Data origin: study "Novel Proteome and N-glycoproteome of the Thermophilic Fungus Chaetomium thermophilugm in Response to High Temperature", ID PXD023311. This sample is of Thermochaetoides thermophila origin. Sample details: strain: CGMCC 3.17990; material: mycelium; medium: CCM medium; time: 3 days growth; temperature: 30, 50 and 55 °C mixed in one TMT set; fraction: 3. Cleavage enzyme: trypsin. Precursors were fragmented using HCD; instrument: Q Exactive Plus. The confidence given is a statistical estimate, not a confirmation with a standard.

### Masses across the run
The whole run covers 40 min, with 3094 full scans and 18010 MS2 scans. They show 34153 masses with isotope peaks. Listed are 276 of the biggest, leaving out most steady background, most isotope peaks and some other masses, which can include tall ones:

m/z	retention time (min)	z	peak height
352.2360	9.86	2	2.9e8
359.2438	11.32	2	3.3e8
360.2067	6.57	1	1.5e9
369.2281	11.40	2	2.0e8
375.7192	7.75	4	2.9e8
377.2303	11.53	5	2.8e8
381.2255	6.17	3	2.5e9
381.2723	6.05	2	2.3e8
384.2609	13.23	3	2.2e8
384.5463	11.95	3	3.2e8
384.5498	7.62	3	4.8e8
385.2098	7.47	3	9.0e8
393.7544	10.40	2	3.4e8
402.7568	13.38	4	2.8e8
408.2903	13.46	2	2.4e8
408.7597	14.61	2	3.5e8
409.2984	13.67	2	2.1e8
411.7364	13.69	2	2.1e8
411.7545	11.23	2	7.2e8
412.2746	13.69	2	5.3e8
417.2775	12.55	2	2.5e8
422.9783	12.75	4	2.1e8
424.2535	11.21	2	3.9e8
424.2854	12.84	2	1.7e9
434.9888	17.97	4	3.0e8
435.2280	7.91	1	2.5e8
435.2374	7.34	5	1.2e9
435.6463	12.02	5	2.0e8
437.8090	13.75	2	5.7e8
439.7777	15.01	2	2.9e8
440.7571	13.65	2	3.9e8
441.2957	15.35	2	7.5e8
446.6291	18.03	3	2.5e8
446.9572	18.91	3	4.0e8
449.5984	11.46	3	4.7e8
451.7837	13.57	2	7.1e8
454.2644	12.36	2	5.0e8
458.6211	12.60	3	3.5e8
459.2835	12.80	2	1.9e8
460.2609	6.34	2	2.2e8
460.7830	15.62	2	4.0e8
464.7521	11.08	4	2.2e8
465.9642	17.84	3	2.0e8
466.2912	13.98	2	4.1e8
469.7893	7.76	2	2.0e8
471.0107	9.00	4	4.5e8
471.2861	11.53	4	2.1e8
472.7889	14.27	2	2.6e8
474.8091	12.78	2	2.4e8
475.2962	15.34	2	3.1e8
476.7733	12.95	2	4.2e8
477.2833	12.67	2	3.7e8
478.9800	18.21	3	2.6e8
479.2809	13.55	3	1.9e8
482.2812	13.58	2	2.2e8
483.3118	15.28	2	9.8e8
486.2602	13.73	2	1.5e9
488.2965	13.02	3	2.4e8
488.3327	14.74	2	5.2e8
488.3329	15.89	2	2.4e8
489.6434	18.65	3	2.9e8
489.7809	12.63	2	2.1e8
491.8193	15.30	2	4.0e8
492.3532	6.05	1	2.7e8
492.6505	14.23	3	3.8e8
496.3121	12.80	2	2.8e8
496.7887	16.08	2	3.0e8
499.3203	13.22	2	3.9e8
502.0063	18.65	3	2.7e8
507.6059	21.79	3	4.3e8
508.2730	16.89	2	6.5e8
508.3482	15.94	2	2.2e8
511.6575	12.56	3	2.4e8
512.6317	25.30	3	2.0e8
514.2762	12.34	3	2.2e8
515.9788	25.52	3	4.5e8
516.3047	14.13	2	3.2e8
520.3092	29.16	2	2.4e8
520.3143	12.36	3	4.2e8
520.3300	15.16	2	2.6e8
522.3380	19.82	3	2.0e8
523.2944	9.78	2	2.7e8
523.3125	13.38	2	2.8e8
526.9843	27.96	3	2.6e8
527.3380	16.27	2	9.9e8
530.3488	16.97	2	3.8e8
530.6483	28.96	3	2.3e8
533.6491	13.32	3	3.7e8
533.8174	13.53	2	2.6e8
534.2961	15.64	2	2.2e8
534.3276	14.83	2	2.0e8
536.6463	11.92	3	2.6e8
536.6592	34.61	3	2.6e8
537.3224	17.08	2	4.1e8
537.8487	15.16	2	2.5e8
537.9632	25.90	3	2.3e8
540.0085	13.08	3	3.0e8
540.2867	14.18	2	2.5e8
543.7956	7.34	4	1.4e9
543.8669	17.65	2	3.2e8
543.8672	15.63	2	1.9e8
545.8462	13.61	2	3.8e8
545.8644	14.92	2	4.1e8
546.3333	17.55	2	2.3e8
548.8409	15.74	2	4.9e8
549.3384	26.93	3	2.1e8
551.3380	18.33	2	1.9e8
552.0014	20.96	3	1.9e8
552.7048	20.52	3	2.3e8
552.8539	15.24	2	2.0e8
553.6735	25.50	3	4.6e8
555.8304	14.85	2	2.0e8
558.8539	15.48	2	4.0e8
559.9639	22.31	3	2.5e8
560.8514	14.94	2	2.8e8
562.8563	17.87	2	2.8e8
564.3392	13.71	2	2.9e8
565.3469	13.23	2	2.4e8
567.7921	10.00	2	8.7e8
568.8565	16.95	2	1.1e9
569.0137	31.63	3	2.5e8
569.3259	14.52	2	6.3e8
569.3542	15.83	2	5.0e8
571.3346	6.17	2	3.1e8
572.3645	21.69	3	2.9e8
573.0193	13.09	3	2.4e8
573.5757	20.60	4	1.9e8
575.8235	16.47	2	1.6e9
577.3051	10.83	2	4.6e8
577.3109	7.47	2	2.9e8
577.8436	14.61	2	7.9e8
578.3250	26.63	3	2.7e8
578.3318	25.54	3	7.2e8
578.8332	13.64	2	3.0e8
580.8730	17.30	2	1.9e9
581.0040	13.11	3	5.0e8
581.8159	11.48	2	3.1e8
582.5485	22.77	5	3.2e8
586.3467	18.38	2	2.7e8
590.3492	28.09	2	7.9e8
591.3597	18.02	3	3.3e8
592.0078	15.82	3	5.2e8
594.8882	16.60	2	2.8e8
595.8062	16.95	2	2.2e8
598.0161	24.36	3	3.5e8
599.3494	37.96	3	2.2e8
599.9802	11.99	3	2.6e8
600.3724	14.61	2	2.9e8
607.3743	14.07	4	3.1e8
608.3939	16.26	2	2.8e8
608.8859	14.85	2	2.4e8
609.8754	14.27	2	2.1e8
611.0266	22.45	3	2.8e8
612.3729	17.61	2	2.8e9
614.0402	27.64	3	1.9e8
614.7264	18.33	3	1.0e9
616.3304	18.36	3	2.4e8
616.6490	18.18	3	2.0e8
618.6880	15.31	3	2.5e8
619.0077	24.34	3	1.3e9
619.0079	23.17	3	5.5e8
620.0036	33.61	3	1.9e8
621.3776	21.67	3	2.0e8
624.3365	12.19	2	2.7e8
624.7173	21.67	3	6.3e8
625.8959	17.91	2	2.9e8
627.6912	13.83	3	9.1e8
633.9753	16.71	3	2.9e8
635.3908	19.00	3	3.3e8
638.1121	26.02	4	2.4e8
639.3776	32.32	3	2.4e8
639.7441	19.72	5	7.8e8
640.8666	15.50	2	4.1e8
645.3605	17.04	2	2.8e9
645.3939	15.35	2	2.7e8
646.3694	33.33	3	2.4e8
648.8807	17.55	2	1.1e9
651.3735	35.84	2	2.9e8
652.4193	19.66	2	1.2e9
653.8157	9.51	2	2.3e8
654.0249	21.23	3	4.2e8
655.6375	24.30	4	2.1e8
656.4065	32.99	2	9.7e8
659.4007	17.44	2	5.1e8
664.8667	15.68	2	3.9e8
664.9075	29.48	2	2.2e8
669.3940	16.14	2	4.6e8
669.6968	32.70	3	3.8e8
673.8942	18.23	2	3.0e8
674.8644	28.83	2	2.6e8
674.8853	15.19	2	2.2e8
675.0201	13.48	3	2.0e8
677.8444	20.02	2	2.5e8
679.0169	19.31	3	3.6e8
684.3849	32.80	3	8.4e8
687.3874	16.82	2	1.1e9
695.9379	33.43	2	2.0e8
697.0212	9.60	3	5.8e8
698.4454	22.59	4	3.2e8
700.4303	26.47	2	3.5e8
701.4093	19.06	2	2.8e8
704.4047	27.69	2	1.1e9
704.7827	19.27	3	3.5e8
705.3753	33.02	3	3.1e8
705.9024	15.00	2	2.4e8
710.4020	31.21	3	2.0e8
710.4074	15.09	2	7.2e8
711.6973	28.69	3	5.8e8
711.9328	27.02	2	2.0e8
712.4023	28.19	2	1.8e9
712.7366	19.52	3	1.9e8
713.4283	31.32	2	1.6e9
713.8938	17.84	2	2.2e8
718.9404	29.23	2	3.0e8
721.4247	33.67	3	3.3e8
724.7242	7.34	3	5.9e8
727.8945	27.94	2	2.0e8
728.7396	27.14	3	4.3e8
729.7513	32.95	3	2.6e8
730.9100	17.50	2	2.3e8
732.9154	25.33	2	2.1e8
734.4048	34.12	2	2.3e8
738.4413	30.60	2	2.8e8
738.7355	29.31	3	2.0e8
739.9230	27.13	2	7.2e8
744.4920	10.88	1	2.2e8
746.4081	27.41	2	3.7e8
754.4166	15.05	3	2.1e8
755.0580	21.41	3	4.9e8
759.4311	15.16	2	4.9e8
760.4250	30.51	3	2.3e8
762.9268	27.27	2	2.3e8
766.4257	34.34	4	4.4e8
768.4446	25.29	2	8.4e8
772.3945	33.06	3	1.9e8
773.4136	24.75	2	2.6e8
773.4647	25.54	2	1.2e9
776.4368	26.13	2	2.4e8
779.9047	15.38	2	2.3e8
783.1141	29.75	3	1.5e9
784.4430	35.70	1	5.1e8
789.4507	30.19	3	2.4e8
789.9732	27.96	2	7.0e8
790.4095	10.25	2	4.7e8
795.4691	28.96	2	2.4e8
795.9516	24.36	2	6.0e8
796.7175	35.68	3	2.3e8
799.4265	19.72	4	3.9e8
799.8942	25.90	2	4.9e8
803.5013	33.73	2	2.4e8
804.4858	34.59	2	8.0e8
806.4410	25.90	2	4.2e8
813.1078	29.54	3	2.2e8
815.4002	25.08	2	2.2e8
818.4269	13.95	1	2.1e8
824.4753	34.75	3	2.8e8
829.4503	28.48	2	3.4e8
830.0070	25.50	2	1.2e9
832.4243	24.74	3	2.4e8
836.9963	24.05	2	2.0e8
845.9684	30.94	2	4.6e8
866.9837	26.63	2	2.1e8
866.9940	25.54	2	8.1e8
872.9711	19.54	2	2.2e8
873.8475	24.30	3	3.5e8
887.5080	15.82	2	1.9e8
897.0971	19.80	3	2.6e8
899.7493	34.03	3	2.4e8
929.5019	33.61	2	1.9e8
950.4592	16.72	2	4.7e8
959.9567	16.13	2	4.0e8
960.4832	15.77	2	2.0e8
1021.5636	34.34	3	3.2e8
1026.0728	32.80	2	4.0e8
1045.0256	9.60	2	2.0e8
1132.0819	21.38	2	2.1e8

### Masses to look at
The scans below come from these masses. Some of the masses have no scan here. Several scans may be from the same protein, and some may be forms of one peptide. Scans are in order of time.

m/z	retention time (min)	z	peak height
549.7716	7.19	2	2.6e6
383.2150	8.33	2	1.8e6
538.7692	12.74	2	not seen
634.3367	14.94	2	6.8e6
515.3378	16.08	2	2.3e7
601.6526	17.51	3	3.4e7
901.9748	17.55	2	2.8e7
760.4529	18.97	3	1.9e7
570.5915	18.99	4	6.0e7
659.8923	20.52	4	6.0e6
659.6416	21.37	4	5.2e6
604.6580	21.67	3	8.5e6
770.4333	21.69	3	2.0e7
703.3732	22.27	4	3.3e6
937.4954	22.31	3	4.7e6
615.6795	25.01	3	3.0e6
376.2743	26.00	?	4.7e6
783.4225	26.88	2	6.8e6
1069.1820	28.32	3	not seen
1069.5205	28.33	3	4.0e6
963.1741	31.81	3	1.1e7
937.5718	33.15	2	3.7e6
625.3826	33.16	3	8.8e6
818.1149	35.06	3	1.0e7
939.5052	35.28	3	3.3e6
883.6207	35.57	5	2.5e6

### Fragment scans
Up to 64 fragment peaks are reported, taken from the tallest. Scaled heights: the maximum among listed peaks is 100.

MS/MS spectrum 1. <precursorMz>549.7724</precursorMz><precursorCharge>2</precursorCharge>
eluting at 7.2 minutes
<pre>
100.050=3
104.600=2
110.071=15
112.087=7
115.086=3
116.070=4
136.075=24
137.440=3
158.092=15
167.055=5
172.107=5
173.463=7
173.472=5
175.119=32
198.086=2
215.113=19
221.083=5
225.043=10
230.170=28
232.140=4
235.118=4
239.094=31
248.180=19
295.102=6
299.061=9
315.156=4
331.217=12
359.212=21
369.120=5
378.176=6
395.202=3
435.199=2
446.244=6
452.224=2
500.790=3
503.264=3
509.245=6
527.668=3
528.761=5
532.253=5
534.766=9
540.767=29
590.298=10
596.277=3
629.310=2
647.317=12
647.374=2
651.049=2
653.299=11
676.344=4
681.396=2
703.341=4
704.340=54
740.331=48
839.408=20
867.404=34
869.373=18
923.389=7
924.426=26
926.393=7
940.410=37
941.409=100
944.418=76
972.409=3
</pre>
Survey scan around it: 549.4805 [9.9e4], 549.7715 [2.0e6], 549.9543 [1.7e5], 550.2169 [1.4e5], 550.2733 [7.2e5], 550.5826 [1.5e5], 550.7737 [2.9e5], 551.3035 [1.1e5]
Assigned peaks: y1 (175.119), y2 (232.140), y3 (395.202), y4 (452.224), y5 (509.245), y6 (596.277), y7 (653.299), y8 (740.331), b1 (359.212), b2 (446.244), b3 (503.264), b4 (590.298), b5 (647.317), b6 (704.340), b7 (867.404), b8 (924.426), y1-NH3 (158.092), y2-NH3 (215.113), y3-NH3 (378.176), y4-NH3 (435.199), b5-H2O (629.310), a1 (331.217), a6 (676.344), a7 (839.408), parent-H2O++ (540.767), imm R-NH3 (112.087), imm Y (136.075), tag ion (230.170)
Peptide call: [TMT6plex]-ESGSGGYGR
Probability: 99%
Next best: n/a
Protein: Uncharacterized protein (CTHT_0035920, G0S727, Chaetomium thermophilum)

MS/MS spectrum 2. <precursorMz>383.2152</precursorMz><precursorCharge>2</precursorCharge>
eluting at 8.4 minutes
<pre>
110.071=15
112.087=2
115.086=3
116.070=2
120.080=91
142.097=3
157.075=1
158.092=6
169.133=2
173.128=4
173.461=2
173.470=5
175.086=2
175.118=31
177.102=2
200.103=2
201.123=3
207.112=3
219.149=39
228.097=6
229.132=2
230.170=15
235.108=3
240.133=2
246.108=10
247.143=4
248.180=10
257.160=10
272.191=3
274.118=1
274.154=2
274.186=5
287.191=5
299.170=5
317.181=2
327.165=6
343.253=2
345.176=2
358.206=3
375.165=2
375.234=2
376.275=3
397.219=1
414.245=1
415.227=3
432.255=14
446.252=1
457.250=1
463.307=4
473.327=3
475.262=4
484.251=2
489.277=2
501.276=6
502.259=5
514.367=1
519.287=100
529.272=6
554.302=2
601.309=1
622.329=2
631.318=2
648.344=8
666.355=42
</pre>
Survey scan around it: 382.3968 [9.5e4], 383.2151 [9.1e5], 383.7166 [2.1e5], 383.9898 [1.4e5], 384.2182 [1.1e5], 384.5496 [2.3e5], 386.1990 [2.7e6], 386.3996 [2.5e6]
Assigned peaks: none
Peptide call: no confident match

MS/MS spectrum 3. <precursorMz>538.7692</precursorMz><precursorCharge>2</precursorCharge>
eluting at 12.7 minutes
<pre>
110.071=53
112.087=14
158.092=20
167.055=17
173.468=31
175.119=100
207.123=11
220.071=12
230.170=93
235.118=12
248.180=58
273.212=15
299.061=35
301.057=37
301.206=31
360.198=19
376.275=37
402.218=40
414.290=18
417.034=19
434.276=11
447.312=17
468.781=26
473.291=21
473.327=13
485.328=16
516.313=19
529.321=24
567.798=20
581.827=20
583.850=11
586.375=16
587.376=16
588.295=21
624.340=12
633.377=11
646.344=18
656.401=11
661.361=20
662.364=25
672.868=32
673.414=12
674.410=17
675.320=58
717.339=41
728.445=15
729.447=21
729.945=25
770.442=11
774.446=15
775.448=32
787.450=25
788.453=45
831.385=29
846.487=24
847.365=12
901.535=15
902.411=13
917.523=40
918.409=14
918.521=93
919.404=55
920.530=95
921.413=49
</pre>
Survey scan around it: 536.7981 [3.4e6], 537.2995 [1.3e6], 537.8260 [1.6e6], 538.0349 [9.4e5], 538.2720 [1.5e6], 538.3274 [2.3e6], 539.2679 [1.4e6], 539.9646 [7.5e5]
Assigned peaks: y1 (175.119), y3 (360.198), y5 (675.320), b2 (402.218), b3 (588.295), b4 (717.339), b5 (831.385), b6 (902.411), y1-NH3 (158.092), imm R-NH3 (112.087), tag ion (230.170)
Peptide call: [TMT6plex]-GDWENAR
Probability: 98%
Next best: n/a
Protein: Exopeptidase-like protein (CTHT_0060400, G0SF10, Chaetomium thermophilum)
Probable second peptide in the scan: [TMT6plex]-AIATSNLR (2+, m/z 537.83): b2 (414.290), b3 (485.328), b4 (586.375), y6 (661.361), y7 (774.446), b6 (787.450)

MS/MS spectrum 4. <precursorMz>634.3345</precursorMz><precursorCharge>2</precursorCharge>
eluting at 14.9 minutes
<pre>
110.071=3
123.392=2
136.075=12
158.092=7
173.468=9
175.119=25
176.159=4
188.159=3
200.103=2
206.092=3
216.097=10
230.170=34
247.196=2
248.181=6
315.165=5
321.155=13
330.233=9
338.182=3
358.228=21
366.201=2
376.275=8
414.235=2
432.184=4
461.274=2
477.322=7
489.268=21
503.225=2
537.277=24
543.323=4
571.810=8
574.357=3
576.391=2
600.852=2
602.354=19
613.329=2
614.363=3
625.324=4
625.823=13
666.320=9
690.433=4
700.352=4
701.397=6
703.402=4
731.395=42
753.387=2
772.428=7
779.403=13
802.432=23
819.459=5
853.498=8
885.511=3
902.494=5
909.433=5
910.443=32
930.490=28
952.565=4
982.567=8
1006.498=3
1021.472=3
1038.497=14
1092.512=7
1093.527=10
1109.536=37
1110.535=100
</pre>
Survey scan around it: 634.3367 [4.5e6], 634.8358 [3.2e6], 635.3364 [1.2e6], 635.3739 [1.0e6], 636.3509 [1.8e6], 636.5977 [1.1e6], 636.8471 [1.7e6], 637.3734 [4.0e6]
Assigned peaks: y1 (175.119), y2 (338.182), y4 (537.277), y5 (666.320), y6 (779.403), y7 (910.443), b1 (358.228), b2 (489.268), b3 (602.354), b4 (731.395), b5 (802.432), b6 (930.490), y1-NH3 (158.092), y2-NH3 (321.155), a1 (330.233), a2 (461.274), a3 (574.357), a4 (703.402), a6 (902.494), parent-H2O++ (625.324), parent-NH3++ (625.823), AQ internal (200.103), imm Y (136.075), tag ion (230.170)
Peptide call: [TMT6plex]-QMIEAQYR
Probability: 99%
Next best: n/a
Protein: Uncharacterized protein (CTHT_0069290, G0SHA3, Chaetomium thermophilum)

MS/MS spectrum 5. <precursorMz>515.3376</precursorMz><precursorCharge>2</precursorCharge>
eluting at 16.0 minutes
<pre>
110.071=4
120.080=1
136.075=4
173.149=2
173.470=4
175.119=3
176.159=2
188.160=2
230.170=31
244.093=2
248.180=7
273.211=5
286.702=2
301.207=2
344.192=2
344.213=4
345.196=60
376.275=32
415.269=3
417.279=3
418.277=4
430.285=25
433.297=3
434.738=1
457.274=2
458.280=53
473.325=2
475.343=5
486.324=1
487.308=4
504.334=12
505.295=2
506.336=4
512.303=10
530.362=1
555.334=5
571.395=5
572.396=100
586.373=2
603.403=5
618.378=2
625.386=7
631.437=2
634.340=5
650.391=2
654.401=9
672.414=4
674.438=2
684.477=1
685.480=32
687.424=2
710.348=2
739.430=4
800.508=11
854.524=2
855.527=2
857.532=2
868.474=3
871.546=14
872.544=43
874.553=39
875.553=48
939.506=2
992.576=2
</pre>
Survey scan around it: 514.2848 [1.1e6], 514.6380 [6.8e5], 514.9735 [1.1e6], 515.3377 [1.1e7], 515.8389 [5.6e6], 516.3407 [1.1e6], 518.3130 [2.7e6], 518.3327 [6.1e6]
Assigned peaks: none
Peptide call: unknown

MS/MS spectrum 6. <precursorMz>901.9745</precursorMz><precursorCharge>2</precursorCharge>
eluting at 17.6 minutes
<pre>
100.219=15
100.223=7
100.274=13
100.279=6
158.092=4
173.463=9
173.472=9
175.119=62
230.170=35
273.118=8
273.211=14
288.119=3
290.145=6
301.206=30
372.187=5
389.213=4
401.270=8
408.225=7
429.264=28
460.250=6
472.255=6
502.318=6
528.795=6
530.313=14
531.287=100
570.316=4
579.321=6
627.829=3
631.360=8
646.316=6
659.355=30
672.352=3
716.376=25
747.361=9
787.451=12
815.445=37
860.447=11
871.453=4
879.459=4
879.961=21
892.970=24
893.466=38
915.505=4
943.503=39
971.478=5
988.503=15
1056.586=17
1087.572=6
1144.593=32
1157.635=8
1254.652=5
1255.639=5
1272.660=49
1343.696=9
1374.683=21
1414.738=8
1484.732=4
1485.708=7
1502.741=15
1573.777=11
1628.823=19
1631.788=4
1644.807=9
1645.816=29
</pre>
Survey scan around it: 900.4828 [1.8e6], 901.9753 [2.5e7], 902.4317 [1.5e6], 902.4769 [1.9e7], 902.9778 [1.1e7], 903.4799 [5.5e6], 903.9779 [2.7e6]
Assigned peaks: y1 (175.119), y2 (290.145), y3 (389.213), y4 (460.250), y5 (531.287), y6 (646.316), y7 (747.361), y8 (860.447), y9 (988.503), y10 (1087.572), y11 (1144.593), y13 (1374.683), y14 (1502.741), b1 (301.206), b2 (429.264), b3 (530.313), b4 (659.355), b5 (716.376), b6 (815.445), b7 (943.503), b8 (1056.586), b9 (1157.635), b10 (1272.660), b11 (1343.696), b12 (1414.738), b14 (1628.823), y1-NH3 (158.092), y2-NH3 (273.118), y3-NH3 (372.187), y9-NH3 (971.478), y14-H2O (1484.732), y14-NH3 (1485.708), b10-H2O (1254.652), b10-NH3 (1255.639), a1 (273.211), a2 (401.270), a3 (502.318), a4 (631.360), a6 (787.451), a7 (915.505), parent-H2O++ (892.970), parent-NH3++ (893.466), TEG internal (288.119), tag ion (230.170)
Peptide call: [TMT6plex]-AQTEGVQLTDAAVDR
Probability: 99%
Next best: n/a
Protein: RuvB-like helicase (CTHT_0006820, G0RYI5, Chaetomium thermophilum)

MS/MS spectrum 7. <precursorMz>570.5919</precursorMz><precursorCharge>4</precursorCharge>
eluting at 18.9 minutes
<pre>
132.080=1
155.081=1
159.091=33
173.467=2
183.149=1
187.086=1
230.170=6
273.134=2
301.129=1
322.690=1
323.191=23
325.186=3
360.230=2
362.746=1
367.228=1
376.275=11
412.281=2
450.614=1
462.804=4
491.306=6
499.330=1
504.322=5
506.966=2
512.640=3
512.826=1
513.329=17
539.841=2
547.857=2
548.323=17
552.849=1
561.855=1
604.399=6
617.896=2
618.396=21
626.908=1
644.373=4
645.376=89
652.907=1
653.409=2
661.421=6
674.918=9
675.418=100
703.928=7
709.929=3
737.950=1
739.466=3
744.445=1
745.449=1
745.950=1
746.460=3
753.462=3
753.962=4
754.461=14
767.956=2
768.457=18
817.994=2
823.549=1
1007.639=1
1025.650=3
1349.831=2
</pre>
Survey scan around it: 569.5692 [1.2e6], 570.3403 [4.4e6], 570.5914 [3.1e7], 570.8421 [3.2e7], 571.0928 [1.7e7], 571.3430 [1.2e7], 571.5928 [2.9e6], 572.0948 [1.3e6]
Assigned peaks: y1 (376.275), y2 (491.306), y3 (548.323), y4 (645.376), y4++ (323.191), y5 (744.445), b1 (367.228), b2++ (362.746), b3 (823.549), b3++ (412.281), b4++ (462.804), b5 (1025.650), b5++ (513.329), b6++ (561.855), b7++ (618.396), b8 (1349.831), b8++ (675.418), b8+++ (450.614), b9++ (768.457), b9+++ (512.640), b10++ (817.994), b5-H2O (1007.639), b5-H2O++ (504.322), b6-H2O++ (552.849), PG internal (155.081), NW-CO internal (273.134), NW internal (301.129), PIN internal (325.186), imm W (159.091), tag ion (230.170)
Peptide call: [TMT6plex]-HK[TMT6plex]VTTPINWVPGDK[TMT6plex]
Probability: 99%
Next best: n/a
Protein: Putative mitochondrial peroxiredoxin prx1 protein (CTHT_0047710, G0SAT5, Chaetomium thermophilum)

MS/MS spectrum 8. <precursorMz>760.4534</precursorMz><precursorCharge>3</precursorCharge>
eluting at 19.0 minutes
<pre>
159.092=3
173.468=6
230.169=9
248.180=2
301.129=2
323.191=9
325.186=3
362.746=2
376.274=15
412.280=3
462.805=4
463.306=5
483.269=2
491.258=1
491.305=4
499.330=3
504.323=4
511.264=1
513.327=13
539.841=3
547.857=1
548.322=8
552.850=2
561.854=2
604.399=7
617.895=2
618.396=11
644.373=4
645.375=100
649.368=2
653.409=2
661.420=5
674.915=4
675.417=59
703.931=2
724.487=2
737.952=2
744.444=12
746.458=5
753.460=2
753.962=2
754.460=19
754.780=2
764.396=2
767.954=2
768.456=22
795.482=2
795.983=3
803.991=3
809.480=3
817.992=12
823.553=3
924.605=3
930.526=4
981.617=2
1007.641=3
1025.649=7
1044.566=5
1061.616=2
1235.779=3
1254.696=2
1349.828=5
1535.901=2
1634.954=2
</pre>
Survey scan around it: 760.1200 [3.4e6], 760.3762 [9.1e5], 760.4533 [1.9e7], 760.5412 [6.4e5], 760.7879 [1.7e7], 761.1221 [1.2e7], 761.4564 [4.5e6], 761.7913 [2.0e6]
The same neutral mass as scan 7, at another charge and at about the same time. The peaks in common include that scan's b9++, b10++, y1, y2, y3, y4, y4++ and y5.
Assigned peaks: y1 (376.274), y2 (491.305), y3 (548.322), y4 (645.375), y4++ (323.191), y5 (744.444), y6 (930.526), y7 (1044.566), y9 (1254.696), b2 (724.487), b2++ (362.746), b3 (823.553), b3++ (412.280), b4 (924.605), b4++ (462.805), b5 (1025.649), b5++ (513.327), b6++ (561.854), b7 (1235.779), b7++ (618.396), b8 (1349.828), b8++ (675.417), b9 (1535.901), b9++ (768.456), b10++ (817.992), b5-H2O (1007.641), b5-H2O++ (504.323), b6-H2O++ (552.850), b10-NH3++ (809.480), parent-NH3+++ (754.780), NW internal (301.129), PIN internal (325.186), PINW internal (511.264), imm W (159.092), tag ion (230.169)
Peptide call: [TMT6plex]-HK[TMT6plex]VTTPINWVPGDK[TMT6plex]
Probability: 99%
Next best: n/a
Protein: Putative mitochondrial peroxiredoxin prx1 protein (CTHT_0047710, G0SAT5, Chaetomium thermophilum)

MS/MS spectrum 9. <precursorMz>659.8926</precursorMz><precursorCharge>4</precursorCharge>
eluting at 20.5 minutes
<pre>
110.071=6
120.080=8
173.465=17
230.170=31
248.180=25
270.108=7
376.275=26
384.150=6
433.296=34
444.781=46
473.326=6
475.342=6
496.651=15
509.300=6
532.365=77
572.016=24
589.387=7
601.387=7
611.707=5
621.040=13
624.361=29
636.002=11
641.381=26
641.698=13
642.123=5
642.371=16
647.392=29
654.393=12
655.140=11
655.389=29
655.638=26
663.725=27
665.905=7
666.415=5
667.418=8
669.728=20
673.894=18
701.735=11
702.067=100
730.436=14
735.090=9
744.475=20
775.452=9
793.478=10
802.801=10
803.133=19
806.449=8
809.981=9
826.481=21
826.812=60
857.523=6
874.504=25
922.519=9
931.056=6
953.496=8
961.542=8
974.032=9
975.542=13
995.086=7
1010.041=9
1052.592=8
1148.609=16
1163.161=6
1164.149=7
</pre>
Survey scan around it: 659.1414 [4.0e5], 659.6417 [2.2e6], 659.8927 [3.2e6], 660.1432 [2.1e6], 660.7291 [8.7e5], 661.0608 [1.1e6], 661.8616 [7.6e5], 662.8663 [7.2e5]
Assigned peaks: y1 (376.275), y2 (433.296), y3 (532.365), y4 (647.392), y5 (775.452), y6 (922.519), y8 (1148.609), y10++ (809.981), y11++ (874.504), b4++ (444.781), b5++ (509.300), b7++ (744.475), b7+++ (496.651), b9++ (857.523), b9+++ (572.016), b10++ (931.056), b10+++ (621.040), b11++ (995.086), b11+++ (663.725), b12++ (1052.592), b12+++ (702.067), b13+++ (735.090), parent-H2O++++ (655.140), parent-NH3++++ (655.389), imm F (120.080), tag ion (230.170), parent-NH3++++ 13C (655.638)
Peptide call: [TMT6plex]-SK[TMT6plex]VDELK[TMT6plex]PEFQN[Deamidated]VGK[TMT6plex] picked at isotope +1
Probability: 90%
Next best: n/a
Protein: Putative guanine nucleotide-binding protein (CTHT_0047160, G0S9U0, Chaetomium thermophilum)

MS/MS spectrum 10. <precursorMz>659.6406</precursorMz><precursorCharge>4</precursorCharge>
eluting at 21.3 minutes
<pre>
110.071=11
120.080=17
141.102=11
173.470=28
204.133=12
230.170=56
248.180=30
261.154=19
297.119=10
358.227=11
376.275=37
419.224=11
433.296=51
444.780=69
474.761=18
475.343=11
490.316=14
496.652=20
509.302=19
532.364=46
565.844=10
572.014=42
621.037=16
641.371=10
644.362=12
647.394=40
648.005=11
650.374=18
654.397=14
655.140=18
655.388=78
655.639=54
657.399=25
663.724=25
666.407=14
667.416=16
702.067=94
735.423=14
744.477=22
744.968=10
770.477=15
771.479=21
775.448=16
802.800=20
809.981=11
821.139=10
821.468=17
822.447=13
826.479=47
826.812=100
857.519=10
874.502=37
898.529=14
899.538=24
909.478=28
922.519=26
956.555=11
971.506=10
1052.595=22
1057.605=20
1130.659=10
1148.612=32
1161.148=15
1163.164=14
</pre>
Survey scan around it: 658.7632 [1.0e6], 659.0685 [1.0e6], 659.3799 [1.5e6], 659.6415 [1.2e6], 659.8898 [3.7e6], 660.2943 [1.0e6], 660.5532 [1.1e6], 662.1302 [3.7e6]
Assigned peaks: y1 (376.275), y2 (433.296), y3 (532.364), y4 (647.394), y5 (775.448), y6 (922.519), y8 (1148.612), y10++ (809.981), y11++ (874.502), b4++ (444.780), b5++ (509.302), b6++ (565.844), b7++ (744.477), b7+++ (496.652), b9++ (857.519), b9+++ (572.014), b10+++ (621.037), b11+++ (663.724), b12++ (1052.595), b12+++ (702.067), parent-H2O++++ (655.140), parent-NH3++++ (655.388), imm F (120.080), tag ion (230.170), parent-NH3++++ 13C (655.639)
Peptide call: [TMT6plex]-SK[TMT6plex]VDELK[TMT6plex]PEFQN[Deamidated]VGK[TMT6plex]
Probability: 98%
Next best: n/a
Protein: Putative guanine nucleotide-binding protein (CTHT_0047160, G0S9U0, Chaetomium thermophilum)

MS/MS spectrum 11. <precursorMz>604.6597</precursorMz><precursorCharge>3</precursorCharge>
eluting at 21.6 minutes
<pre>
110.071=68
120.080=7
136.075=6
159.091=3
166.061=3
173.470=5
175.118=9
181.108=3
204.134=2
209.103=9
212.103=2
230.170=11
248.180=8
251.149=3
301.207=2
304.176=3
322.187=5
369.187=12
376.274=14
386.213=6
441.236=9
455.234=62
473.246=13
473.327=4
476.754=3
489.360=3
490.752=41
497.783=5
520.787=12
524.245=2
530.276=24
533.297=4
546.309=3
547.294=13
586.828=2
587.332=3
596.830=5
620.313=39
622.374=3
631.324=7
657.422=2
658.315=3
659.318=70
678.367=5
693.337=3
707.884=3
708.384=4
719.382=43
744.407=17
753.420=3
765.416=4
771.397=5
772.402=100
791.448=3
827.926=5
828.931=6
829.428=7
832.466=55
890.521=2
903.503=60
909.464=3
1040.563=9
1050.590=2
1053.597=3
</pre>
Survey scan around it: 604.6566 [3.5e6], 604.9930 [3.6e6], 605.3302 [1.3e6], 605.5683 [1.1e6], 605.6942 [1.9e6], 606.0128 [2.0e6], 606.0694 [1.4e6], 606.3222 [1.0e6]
Assigned peaks: y1 (175.118), y3 (386.213), y4 (473.246), y5 (620.313), y6 (719.382), y7 (832.466), y8 (903.503), y9 (1040.563), y9++ (520.787), b1 (301.207), b3 (530.276), b4 (659.318), b5 (772.402), b6 (909.464), b6++ (455.234), b7++ (490.752), b8++ (547.294), b9++ (596.830), y3-NH3 (369.187), a4 (631.324), a5 (744.407), HA-CO internal (181.108), HA internal (209.103), PN internal (212.103), IH internal (251.149), IHA internal (322.187), imm H (110.071), imm F (120.080), tag ion (230.170)
Peptide call: [TMT6plex]-ANDEIHALVFSPNR
Probability: 99%
Next best: n/a
Protein: Putative guanine nucleotide-binding protein (CTHT_0047160, G0S9U0, Chaetomium thermophilum)

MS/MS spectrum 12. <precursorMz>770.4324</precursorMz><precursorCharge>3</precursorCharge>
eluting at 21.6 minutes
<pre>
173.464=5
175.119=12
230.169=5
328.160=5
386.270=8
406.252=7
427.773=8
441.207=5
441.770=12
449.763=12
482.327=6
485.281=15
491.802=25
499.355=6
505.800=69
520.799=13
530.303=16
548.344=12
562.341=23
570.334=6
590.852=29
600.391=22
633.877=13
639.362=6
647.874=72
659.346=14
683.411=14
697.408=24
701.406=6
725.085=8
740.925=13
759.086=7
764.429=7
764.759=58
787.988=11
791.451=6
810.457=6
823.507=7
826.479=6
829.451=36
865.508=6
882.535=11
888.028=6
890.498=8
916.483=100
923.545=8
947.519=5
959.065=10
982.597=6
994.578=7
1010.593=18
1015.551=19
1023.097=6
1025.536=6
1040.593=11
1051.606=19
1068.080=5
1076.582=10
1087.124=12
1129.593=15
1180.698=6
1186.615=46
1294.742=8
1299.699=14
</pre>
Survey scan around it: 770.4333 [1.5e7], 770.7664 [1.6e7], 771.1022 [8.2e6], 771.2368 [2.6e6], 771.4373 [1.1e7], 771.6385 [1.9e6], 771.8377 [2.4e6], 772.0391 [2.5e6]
Assigned peaks: y1 (175.119), y4 (530.303), y5 (659.346), y7 (829.451), y8 (916.483), y9 (1015.551), y10 (1129.593), y11 (1186.615), y12 (1299.699), b1 (386.270), b2 (499.355), b5++ (406.252), b6 (882.535), b6++ (441.770), b7 (1010.593), b7++ (505.800), b8++ (562.341), b9 (1180.698), b9++ (590.852), b10 (1294.742), b10++ (647.874), b11++ (697.408), b12++ (740.925), b15++ (890.498), b16++ (947.519), b2-NH3 (482.327), b6-NH3 (865.508), b10-NH3++ (639.362), a7 (982.597), parent-H2O+++ (764.429), parent-NH3+++ (764.759), tag ion (230.169)
Peptide call: [TMT6plex]-RIPQSAQLGNVSGLENQLR
Probability: 99%
Next best: n/a
Protein: t-SNARE coiled-coil homology domain-containing protein (CTHT_0048070, G0SAW9, Chaetomium thermophilum)

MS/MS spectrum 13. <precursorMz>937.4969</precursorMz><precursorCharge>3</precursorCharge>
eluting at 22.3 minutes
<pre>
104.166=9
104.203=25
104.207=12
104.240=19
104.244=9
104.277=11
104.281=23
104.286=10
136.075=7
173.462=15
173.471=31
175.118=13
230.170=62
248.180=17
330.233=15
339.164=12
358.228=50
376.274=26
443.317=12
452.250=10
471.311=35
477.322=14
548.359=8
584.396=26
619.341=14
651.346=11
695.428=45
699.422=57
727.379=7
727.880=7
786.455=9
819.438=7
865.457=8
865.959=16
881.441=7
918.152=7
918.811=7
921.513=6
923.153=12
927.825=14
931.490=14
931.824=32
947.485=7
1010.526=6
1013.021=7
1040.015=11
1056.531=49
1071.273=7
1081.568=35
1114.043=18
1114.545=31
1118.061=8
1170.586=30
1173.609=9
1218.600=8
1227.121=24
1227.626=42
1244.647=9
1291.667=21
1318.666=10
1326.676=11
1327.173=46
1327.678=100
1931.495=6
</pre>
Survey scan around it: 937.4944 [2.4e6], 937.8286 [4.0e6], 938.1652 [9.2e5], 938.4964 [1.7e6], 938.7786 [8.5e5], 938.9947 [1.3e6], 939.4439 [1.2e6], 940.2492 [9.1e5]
Assigned peaks: y1 (376.274), y2 (477.322), y3 (548.359), y4 (695.428), y8 (1081.568), y9++ (619.341), y11++ (727.379), y13++ (819.438), y16++ (1013.021), y17++ (1056.531), y18++ (1114.043), y19++ (1170.586), y20++ (1227.121), b1 (358.228), b2 (471.311), b3 (584.396), b4 (699.422), b5 (786.455), b8 (1173.609), b9 (1244.647), b13++ (865.457), b9-NH3 (1227.626), a1 (330.233), a2 (443.317), parent-H2O+++ (931.490), parent-NH3+++ (931.824), tag ion (230.170), y11++ 13C (727.880), b13++ 13C (865.959), y18++ 13C (1114.545)
Peptide call: [TMT6plex]-QIIDSC[Carbamidomethyl]NIAISERPSSDFATK[TMT6plex]
Probability: 99%
Next best: n/a
Protein: DNA mismatch repair protein msh2-like protein (CTHT_0016610, G0S2B1, Chaetomium thermophilum)

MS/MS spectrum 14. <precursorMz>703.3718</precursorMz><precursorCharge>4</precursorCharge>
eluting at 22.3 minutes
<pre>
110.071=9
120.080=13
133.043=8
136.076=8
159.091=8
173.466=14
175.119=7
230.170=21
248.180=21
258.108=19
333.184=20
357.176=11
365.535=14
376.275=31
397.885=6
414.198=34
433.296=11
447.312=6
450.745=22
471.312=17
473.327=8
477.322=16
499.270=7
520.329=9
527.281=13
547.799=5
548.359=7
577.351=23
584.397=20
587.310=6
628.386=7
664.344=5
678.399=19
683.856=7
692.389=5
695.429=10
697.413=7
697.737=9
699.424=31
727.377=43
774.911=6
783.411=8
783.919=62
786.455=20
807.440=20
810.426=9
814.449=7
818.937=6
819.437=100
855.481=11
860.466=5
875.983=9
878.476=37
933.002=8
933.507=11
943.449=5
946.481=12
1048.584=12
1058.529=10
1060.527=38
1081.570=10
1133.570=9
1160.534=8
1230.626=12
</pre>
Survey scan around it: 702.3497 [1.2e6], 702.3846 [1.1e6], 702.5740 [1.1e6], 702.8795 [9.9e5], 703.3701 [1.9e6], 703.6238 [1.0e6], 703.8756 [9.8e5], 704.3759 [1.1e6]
Same neutral mass as scan 13, in a different charge state and at about the same time. Recurring here: scan 13's b5, y1, y2, y3, y4, y8, y11++ and y13++.
Assigned peaks: y1 (376.275), y2 (477.322), y3 (548.359), y4 (695.429), y8 (1081.570), y10++ (683.856), y11++ (727.377), y12++ (783.919), y13++ (819.437), y14++ (875.983), y15++ (933.002), b2 (471.312), b3 (584.397), b4 (699.424), b5 (786.455), b6 (946.481), b7 (1060.527), b17++ (1058.529), y4-NH3 (678.399), y12-H2O++ (774.911), y13-H2O++ (810.426), imm F (120.080), imm C(cam) (133.043), tag ion (230.170), y15++ 13C (933.507)
Peptide call: [TMT6plex]-QIIDSC[Carbamidomethyl]NIAISERPSSDFATK[TMT6plex]
Probability: 99%
Next best: n/a
Protein: DNA mismatch repair protein msh2-like protein (CTHT_0016610, G0S2B1, Chaetomium thermophilum)

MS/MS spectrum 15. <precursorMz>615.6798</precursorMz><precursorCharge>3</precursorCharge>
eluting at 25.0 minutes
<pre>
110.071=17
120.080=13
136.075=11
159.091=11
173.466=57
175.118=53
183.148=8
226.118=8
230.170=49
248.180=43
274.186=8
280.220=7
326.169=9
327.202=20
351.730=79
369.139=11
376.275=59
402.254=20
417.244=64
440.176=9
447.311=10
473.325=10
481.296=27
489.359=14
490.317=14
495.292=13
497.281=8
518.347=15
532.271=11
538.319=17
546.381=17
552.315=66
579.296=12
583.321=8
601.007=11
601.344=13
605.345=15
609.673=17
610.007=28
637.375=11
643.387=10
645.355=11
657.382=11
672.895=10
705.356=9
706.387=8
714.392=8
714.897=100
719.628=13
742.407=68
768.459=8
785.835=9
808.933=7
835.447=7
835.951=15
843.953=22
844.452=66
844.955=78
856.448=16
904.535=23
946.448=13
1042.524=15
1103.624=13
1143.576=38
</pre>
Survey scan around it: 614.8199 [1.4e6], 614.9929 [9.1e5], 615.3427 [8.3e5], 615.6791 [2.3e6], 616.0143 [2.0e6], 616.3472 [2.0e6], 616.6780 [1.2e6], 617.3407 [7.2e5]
Assigned peaks: y1 (175.118), y3 (417.244), y4 (532.271), y5 (645.355), y6 (742.407), y7 (856.448), y8 (1042.524), y9 (1143.576), b2++ (351.730), b3++ (402.254), b4++ (495.292), b5 (1103.624), b5++ (552.315), b7++ (657.382), b8++ (714.897), b10++ (835.951), b8-NH3++ (706.387), parent-H2O+++ (609.673), parent-NH3+++ (610.007), PLD internal (326.169), imm W (159.091), tag ion (230.170)
Peptide call: [TMT6plex]-K[TMT6plex]DTWNPLDLER
Probability: 99%
Next best: n/a
Protein: Sensitive to high expression protein 9, mitochondrial (CTHT_0037090, G0S7P7, Chaetomium thermophilum)

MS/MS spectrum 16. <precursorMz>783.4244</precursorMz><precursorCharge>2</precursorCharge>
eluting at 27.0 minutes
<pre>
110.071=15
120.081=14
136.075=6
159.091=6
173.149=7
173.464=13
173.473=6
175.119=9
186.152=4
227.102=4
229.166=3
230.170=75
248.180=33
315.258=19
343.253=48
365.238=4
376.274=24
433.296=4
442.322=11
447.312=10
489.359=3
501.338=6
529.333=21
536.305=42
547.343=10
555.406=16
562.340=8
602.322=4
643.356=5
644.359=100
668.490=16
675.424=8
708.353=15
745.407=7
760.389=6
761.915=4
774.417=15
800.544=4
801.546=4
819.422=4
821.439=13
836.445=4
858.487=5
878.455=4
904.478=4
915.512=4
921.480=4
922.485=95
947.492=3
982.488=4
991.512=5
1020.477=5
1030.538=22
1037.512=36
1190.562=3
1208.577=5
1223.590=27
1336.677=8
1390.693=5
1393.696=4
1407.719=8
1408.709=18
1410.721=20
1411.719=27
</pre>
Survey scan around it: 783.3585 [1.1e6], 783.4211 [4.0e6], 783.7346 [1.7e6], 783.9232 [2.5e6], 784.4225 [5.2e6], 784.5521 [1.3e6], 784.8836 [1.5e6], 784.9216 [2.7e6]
Assigned peaks: y1 (376.274), y2 (536.305), y4 (708.353), y5 (821.439), y6 (922.485), y7 (1037.512), y8 (1223.590), b1 (343.253), b2 (529.333), b3 (644.359), b4 (745.407), b5 (858.487), b6 (915.512), b7 (1030.538), b8 (1190.562), y6-H2O (904.478), y7-NH3 (1020.477), a1 (315.258), a2 (501.338), parent-H2O++ (774.417), imm W (159.091), tag ion (230.170)
Peptide call: [TMT6plex]-LWN[Deamidated]TLGDC[Carbamidomethyl]K[TMT6plex]
Probability: 99%
Next best: n/a
Protein: Putative guanine nucleotide-binding protein (CTHT_0047160, G0S9U0, Chaetomium thermophilum)

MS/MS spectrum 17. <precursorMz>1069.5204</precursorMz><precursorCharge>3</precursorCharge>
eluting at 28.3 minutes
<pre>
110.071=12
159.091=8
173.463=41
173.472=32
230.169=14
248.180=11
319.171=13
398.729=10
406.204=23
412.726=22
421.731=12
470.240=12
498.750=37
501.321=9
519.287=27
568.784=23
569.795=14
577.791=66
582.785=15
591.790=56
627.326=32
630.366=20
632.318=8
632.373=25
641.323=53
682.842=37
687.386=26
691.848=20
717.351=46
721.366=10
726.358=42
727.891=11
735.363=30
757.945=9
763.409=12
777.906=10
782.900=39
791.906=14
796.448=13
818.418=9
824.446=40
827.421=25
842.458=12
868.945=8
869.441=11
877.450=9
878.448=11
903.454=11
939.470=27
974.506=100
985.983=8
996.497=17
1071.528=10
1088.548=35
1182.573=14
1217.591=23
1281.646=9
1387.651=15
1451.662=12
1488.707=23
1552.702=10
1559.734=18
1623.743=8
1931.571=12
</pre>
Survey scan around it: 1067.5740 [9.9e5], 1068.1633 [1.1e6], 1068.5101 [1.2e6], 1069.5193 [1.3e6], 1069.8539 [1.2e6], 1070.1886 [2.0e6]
Assigned peaks: y3 (319.171), y4 (406.204), y5 (519.287), y6 (632.373), y7 (763.409), y8 (877.450), y9 (974.506), y10 (1088.548), y11 (1217.591), y13 (1451.662), y14 (1552.702), y15 (1623.743), b3 (501.321), b4 (630.366), b5 (687.386), b6 (824.446), b6++ (412.726), b7 (939.470), b7++ (470.240), b8 (996.497), b8++ (498.750), b9 (1182.573), b9++ (591.790), b10 (1281.646), b10++ (641.323), b11++ (691.848), b12++ (735.363), b13++ (791.906), b14++ (827.421), y10-NH3 (1071.528), y14-CH4SO (1488.707), b9-H2O++ (582.785), b10-H2O++ (632.318), b11-H2O++ (682.842), b12-H2O++ (726.358), b13-H2O++ (782.900), b14-H2O++ (818.418), b15-H2O++ (868.945), b15-NH3++ (869.441), b17-H2O++ (985.983), a6 (796.448), imm H (110.071), imm W (159.091), tag ion (230.169), y8 13C (878.448)
Peptide call: [TMT6plex]-GTLEGHN[Deamidated]GWVTSLATSM[Oxidation]ENPNMLLSGSR picked at isotope +1
Probability: 90%
Next best: n/a
Protein: Putative guanine nucleotide-binding protein (CTHT_0047160, G0S9U0, Chaetomium thermophilum)

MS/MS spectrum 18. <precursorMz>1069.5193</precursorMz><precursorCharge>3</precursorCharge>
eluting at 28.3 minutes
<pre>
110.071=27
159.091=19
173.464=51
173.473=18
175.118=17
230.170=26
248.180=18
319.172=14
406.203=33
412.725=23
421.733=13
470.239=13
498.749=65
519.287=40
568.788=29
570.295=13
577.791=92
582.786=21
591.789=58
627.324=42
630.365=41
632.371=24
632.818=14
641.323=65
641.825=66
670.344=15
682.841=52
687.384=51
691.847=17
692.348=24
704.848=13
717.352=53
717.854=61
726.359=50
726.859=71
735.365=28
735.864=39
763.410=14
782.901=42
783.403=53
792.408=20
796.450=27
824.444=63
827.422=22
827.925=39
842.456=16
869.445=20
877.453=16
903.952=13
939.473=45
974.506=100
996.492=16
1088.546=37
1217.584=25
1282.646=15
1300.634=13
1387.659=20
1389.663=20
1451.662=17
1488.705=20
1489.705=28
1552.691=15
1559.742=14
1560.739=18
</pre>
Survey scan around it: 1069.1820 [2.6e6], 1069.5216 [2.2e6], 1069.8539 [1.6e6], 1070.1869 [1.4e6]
Assigned peaks: y1 (175.118), y3 (319.172), y4 (406.203), y5 (519.287), y6 (632.371), y7 (763.410), y8 (877.453), y9 (974.506), y10 (1088.546), y11 (1217.584), y13 (1451.662), y14 (1552.691), b4 (630.365), b5 (687.384), b6 (824.444), b6++ (412.725), b7 (939.473), b7++ (470.239), b8 (996.492), b8++ (498.749), b9++ (591.789), b10++ (641.323), b11++ (691.847), b12++ (735.365), b14++ (827.422), y12-CH4SO (1300.634), y13-CH4SO (1387.659), y14-CH4SO (1488.705), y15-CH4SO (1559.742), b9-H2O++ (582.786), b11-H2O++ (682.841), b12-H2O++ (726.359), b13-H2O++ (782.901), a6 (796.450), imm H (110.071), imm W (159.091), tag ion (230.170), b10++ 13C (641.825), b11++ 13C (692.348), b12-H2O++ 13C (726.859), b12++ 13C (735.864), b13-H2O++ 13C (783.403), b14++ 13C (827.925), y14-CH4SO 13C (1489.705), y15-CH4SO 13C (1560.739)
Peptide call: [TMT6plex]-GTLEGHN[Deamidated]GWVTSLATSM[Oxidation]ENPNMLLSGSR picked at isotope +1
Probability: 90%
Next best: n/a
Protein: Putative guanine nucleotide-binding protein (CTHT_0047160, G0S9U0, Chaetomium thermophilum)

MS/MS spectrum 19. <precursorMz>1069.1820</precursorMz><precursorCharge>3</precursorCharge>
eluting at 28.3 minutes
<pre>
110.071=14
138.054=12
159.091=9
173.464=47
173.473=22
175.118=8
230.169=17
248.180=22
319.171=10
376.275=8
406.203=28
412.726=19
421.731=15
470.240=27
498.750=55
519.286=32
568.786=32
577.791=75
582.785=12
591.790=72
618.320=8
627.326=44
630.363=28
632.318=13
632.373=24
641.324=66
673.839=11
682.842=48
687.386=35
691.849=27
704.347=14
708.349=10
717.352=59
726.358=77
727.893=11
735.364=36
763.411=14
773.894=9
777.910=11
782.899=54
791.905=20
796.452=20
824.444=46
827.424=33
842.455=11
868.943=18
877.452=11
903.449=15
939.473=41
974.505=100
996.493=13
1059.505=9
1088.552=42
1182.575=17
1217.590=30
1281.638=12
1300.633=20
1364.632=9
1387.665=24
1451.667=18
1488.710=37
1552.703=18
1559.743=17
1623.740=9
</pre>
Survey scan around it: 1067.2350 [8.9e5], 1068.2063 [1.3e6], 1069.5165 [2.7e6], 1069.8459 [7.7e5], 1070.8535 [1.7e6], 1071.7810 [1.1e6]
Assigned peaks: y1 (175.118), y3 (319.171), y4 (406.203), y5 (519.286), y6 (632.373), y7 (763.411), y8 (877.452), y9 (974.505), y10 (1088.552), y11 (1217.590), y12 (1364.632), y13 (1451.667), y14 (1552.703), y15 (1623.740), b4 (630.363), b5 (687.386), b6 (824.444), b6++ (412.726), b7 (939.473), b7++ (470.240), b8 (996.493), b8++ (498.750), b9 (1182.575), b9++ (591.790), b10 (1281.638), b10++ (641.324), b11++ (691.849), b12++ (735.364), b13++ (791.905), b14++ (827.424), b18++ (1059.505), y12-CH4SO (1300.633), y13-CH4SO (1387.665), y14-CH4SO (1488.710), y15-CH4SO (1559.743), b9-H2O++ (582.785), b10-H2O++ (632.318), b11-H2O++ (682.842), b12-H2O++ (726.358), b13-H2O++ (782.899), b15-H2O++ (868.943), a6 (796.452), imm H (110.071), imm W (159.091), tag ion (230.169)
Peptide call: [TMT6plex]-GTLEGHN[Deamidated]GWVTSLATSM[Oxidation]ENPNMLLSGSR
Probability: 99%
Next best: n/a
Protein: Putative guanine nucleotide-binding protein (CTHT_0047160, G0S9U0, Chaetomium thermophilum)

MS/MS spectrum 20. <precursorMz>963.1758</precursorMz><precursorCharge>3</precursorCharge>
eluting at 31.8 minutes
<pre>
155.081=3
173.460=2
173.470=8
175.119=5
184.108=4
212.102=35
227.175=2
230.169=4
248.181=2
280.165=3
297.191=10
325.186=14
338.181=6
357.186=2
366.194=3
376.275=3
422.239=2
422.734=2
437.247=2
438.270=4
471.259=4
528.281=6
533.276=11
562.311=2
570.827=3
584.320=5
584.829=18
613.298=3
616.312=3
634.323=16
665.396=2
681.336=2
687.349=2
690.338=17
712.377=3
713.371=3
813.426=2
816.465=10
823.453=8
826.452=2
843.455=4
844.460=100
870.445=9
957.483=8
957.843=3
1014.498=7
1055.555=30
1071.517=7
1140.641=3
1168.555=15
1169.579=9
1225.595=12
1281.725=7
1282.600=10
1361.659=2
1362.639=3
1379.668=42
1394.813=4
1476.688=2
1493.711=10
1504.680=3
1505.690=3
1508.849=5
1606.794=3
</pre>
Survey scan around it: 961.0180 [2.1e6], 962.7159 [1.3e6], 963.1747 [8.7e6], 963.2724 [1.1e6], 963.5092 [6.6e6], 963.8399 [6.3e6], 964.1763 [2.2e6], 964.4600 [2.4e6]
Assigned peaks: y1 (175.119), y2 (338.181), y3 (437.247), y4 (584.320), y5 (712.377), y6 (813.426), y7 (870.445), y8 (957.483), y9 (1014.498), y10 (1071.517), y12 (1225.595), y12++ (613.298), y14 (1379.668), y14++ (690.338), y15 (1493.711), y16 (1606.794), b3 (533.276), b4 (634.323), b6 (844.460), b8 (1055.555), b10 (1281.725), b11 (1394.813), b12 (1508.849), y14-H2O (1361.659), y14-NH3 (1362.639), y14-H2O++ (681.336), y15-NH3 (1476.688), b4-H2O (616.312), b5-H2O (713.371), b6-H2O (826.452), a6 (816.465), PG internal (155.081), PN-CO internal (184.108), PN internal (212.102), IL internal (227.175), LPN internal (325.186), PLPN internal (422.239), LPNI internal (438.270), PNILLN internal (665.396), tag ion (230.169)
Peptide call: [TMT6plex]-TSDTPLPNILLNPGGPGGSGTQFVYR
Probability: 99%
Next best: n/a
Protein: Peptidase S33 tripeptidyl aminopeptidase-like C-terminal domain-containing protein (CTHT_0019240, G0S310, Chaetomium thermophilum)

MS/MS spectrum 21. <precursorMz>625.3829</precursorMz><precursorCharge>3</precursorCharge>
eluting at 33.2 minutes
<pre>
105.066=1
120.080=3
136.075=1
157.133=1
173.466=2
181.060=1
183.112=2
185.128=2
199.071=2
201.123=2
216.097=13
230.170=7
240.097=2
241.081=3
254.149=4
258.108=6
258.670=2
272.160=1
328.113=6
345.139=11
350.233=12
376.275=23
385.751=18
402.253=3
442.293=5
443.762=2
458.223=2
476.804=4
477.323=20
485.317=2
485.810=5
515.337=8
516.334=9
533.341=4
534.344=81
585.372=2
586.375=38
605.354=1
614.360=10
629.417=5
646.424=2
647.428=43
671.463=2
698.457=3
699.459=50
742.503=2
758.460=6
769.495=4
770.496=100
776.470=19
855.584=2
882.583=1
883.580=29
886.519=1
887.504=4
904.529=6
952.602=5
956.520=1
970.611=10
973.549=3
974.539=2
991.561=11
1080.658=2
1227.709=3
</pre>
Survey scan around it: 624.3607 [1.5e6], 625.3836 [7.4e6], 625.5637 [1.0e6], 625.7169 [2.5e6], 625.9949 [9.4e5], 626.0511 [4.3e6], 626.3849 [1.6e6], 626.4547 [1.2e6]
Assigned peaks: y1 (376.275), y2 (477.323), y3 (534.344), y4 (647.428), y5 (776.470), y6 (904.529), y7 (991.561), b2 (402.253), b3 (515.337), b4 (586.375), b5 (699.459), b6 (770.496), b7 (883.580), b8 (970.611), b10 (1227.709), y3-H2O (516.334), y3-H2O++ (258.670), y4-H2O (629.417), y5-H2O (758.460), y6-H2O (886.519), y6-NH3 (887.504), y6-H2O++ (443.762), y7-H2O (973.549), y7-NH3 (974.539), b8-H2O (952.602), b9-H2O (1080.658), a5 (671.463), a6 (742.503), a7 (855.584), AL-CO internal (157.133), IS-H2O internal (183.112), AL internal (185.128), IS internal (201.123), SQ internal (216.097), QE-H2O internal (240.097), AIS-H2O internal (254.149), QE internal (258.108), AIS internal (272.160), SQE internal (345.139), ISQE internal (458.223), tag ion (230.170)
Peptide call: [TMT6plex]-TALALAISQELGTK[TMT6plex]
Probability: 99%
Next best: n/a
Protein: RuvB-like helicase (CTHT_0006820, G0RYI5, Chaetomium thermophilum)

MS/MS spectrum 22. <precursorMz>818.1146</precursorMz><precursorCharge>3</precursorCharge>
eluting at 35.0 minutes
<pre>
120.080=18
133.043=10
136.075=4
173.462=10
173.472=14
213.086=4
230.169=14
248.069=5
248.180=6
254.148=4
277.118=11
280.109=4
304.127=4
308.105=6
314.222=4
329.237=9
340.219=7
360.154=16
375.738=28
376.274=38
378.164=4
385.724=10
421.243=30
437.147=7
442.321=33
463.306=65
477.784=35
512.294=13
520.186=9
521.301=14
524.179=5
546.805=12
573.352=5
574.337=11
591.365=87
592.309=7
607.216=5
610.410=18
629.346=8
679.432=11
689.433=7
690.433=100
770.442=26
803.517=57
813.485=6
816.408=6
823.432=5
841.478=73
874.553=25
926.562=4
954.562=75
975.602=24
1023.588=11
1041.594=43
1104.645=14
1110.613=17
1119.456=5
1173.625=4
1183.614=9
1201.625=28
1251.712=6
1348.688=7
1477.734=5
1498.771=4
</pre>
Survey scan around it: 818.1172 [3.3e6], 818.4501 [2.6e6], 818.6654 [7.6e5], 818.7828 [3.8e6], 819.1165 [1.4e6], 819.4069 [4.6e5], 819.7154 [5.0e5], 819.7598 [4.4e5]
Assigned peaks: y1 (376.274), y2 (463.306), y3 (591.365), y4 (690.433), y5 (803.517), y6 (874.553), y7 (975.602), y8 (1104.645), y9 (1251.712), y11 (1498.771), b1 (329.237), b2 (442.321), b4 (610.410), b5 (770.442), b6 (841.478), b7 (954.562), b8 (1041.594), b9 (1201.625), b10 (1348.688), b11 (1477.734), y3-H2O (573.352), y3-NH3 (574.337), b8-H2O (1023.588), b9-H2O (1183.614), a6 (813.485), a7 (926.562), a9 (1173.625), SC[Carbamidomethyl] internal (248.069), FE internal (277.118), C[Carbamidomethyl]F-CO internal (280.109), C[Carbamidomethyl]F internal (308.105), FET-H2O internal (360.154), FET internal (378.164), C[Carbamidomethyl]FE internal (437.147), SC[Carbamidomethyl]FE internal (524.179), imm F (120.080), imm C(cam) (133.043), tag ion (230.169)
Peptide call: [TMT6plex]-VLPAC[Carbamidomethyl]ALSC[Carbamidomethyl]FETAIVQSK[TMT6plex]
Probability: 99%
Next best: n/a
Protein: Putative integral membrane protein (CTHT_0049950, G0SBE2, Chaetomium thermophilum)

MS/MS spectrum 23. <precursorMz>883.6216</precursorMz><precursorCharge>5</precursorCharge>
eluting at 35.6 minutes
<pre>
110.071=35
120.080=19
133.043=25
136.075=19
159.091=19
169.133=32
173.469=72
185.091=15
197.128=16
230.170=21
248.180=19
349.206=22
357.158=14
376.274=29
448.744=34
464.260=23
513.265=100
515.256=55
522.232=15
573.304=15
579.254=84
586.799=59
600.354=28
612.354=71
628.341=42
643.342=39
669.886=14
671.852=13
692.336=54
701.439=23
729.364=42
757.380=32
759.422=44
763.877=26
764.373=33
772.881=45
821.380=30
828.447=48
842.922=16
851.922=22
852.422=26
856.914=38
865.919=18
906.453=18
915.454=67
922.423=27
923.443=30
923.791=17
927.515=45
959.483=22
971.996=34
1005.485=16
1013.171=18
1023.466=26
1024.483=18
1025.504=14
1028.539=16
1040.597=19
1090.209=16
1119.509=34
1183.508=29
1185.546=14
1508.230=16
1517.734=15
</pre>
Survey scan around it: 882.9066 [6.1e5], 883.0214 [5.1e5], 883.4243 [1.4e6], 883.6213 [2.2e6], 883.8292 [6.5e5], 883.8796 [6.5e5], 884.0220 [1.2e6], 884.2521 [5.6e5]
Assigned peaks: y4 (522.232), y5 (579.254), y6 (692.336), y7 (821.380), y8 (922.423), y9 (1023.466), y10 (1183.508), b4 (612.354), b5 (759.422), b6++ (448.744), b7++ (513.265), b8++ (586.799), b9++ (643.342), b10++ (671.852), b11++ (729.364), b12++ (772.881), b13++ (865.919), b14++ (915.454), b15++ (971.996), b16++ (1028.539), y5-CH4SO (515.256), y6-CH4SO (628.341), y7-CH4SO (757.380), y9-CH4SO (959.483), y10-CH4SO (1119.509), b12-H2O++ (763.877), b13-H2O++ (856.914), b14-H2O++ (906.453), PV-CO internal (169.133), PV internal (197.128), PVC[Carbamidomethyl] internal (357.158), imm H (110.071), imm F (120.080), imm C(cam) (133.043), imm Y (136.075), imm W (159.091), tag ion (230.170), b12-H2O++ 13C (764.373)
Peptide call: [TMT6plex]-GPIDFHEFIGDSWVILFSHPEDYTPVC[Carbamidomethyl]TTELGEM[Oxidation]AR picked at isotope +3
Probability: 99%
Next best: n/a
Protein: Putative mitochondrial peroxiredoxin prx1 protein (CTHT_0047710, G0SAT5, Chaetomium thermophilum)

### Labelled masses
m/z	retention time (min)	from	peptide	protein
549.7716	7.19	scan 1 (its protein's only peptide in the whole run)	[TMT6plex]-ESGSGGYGR	Uncharacterized protein (G0S727) (rests on one peptide)
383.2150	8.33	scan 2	unlabelled	-
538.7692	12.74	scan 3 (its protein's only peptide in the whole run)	[TMT6plex]-GDWENAR	Exopeptidase-like protein (G0SF10) (rests on one peptide)
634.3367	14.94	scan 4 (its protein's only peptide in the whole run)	[TMT6plex]-QMIEAQYR	Uncharacterized protein (G0SHA3) (rests on one peptide)
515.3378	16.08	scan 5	unlabelled	-
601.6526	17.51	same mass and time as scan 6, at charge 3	[TMT6plex]-AQTEGVQLTDAAVDR	RuvB-like helicase (G0RYI5)
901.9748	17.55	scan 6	[TMT6plex]-AQTEGVQLTDAAVDR	RuvB-like helicase (G0RYI5)
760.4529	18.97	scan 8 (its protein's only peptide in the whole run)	[TMT6plex]-HK[TMT6plex]VTTPINWVPGDK[TMT6plex]	Putative mitochondrial peroxiredoxin prx1 protein (G0SAT5) (rests on one peptide)
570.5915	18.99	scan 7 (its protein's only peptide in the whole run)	[TMT6plex]-HK[TMT6plex]VTTPINWVPGDK[TMT6plex]	Putative mitochondrial peroxiredoxin prx1 protein (G0SAT5) (rests on one peptide)
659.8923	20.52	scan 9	[TMT6plex]-SK[TMT6plex]VDELK[TMT6plex]PEFQN[Deamidated]VGK[TMT6plex] picked at isotope +1	Putative guanine nucleotide-binding protein (G0S9U0)
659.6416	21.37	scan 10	[TMT6plex]-SK[TMT6plex]VDELK[TMT6plex]PEFQN[Deamidated]VGK[TMT6plex]	Putative guanine nucleotide-binding protein (G0S9U0)
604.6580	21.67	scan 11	[TMT6plex]-ANDEIHALVFSPNR	Putative guanine nucleotide-binding protein (G0S9U0)
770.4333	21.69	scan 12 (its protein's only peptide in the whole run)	[TMT6plex]-RIPQSAQLGNVSGLENQLR	t-SNARE coiled-coil homology domain-containing protein (G0SAW9) (rests on one peptide)
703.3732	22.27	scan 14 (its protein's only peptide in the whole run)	[TMT6plex]-QIIDSC[Carbamidomethyl]NIAISERPSSDFATK[TMT6plex]	DNA mismatch repair protein msh2-like protein (G0S2B1) (rests on one peptide)
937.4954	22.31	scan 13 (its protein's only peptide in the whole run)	[TMT6plex]-QIIDSC[Carbamidomethyl]NIAISERPSSDFATK[TMT6plex]	DNA mismatch repair protein msh2-like protein (G0S2B1) (rests on one peptide)
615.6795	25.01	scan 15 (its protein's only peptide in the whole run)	[TMT6plex]-K[TMT6plex]DTWNPLDLER	Sensitive to high expression protein 9, mitochondrial (G0S7P7) (rests on one peptide)
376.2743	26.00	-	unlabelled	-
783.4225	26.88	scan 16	[TMT6plex]-LWN[Deamidated]TLGDC[Carbamidomethyl]K[TMT6plex]	Putative guanine nucleotide-binding protein (G0S9U0)
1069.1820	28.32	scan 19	[TMT6plex]-GTLEGHN[Deamidated]GWVTSLATSM[Oxidation]ENPNMLLSGSR	Putative guanine nucleotide-binding protein (G0S9U0)
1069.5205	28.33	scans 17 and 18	[TMT6plex]-GTLEGHN[Deamidated]GWVTSLATSM[Oxidation]ENPNMLLSGSR picked at isotope +1	Putative guanine nucleotide-binding protein (G0S9U0)
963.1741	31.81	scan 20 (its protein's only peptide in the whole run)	[TMT6plex]-TSDTPLPNILLNPGGPGGSGTQFVYR	Peptidase S33 tripeptidyl aminopeptidase-like C-terminal domain-containing protein (G0S310) (rests on one peptide)
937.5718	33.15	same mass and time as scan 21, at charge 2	[TMT6plex]-TALALAISQELGTK[TMT6plex]	RuvB-like helicase (G0RYI5)
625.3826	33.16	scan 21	[TMT6plex]-TALALAISQELGTK[TMT6plex]	RuvB-like helicase (G0RYI5)
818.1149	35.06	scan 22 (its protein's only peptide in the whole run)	[TMT6plex]-VLPAC[Carbamidomethyl]ALSC[Carbamidomethyl]FETAIVQSK[TMT6plex]	Putative integral membrane protein (G0SBE2) (rests on one peptide)
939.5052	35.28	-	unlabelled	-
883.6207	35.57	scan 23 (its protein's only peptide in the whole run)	[TMT6plex]-GPIDFHEFIGDSWVILFSHPEDYTPVC[Carbamidomethyl]TTELGEM[Oxidation]AR picked at isotope +3	Putative mitochondrial peroxiredoxin prx1 protein (G0SAT5) (rests on one peptide)

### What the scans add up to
- Scans 6 and 21: 2 peptides of RuvB-like helicase (CTHT_0006820, G0RYI5, Chaetomium thermophilum). These scans cover residues 78-91 and 380-394 of its 462 residues.
- Scans 7, 8 and 23: 2 peptides of Putative mitochondrial peroxiredoxin prx1 protein (CTHT_0047710, G0SAT5, Chaetomium thermophilum). These scans cover residues 26-61 and 177-190 of its 225 residues.
- Scans 9, 10, 11, 16, 17, 18 and 19: 4 peptides of Putative guanine nucleotide-binding protein (CTHT_0047160, G0S9U0, Chaetomium thermophilum). These scans cover residues 9-36, 131-139, 232-245 and 265-279 of its 316 residues.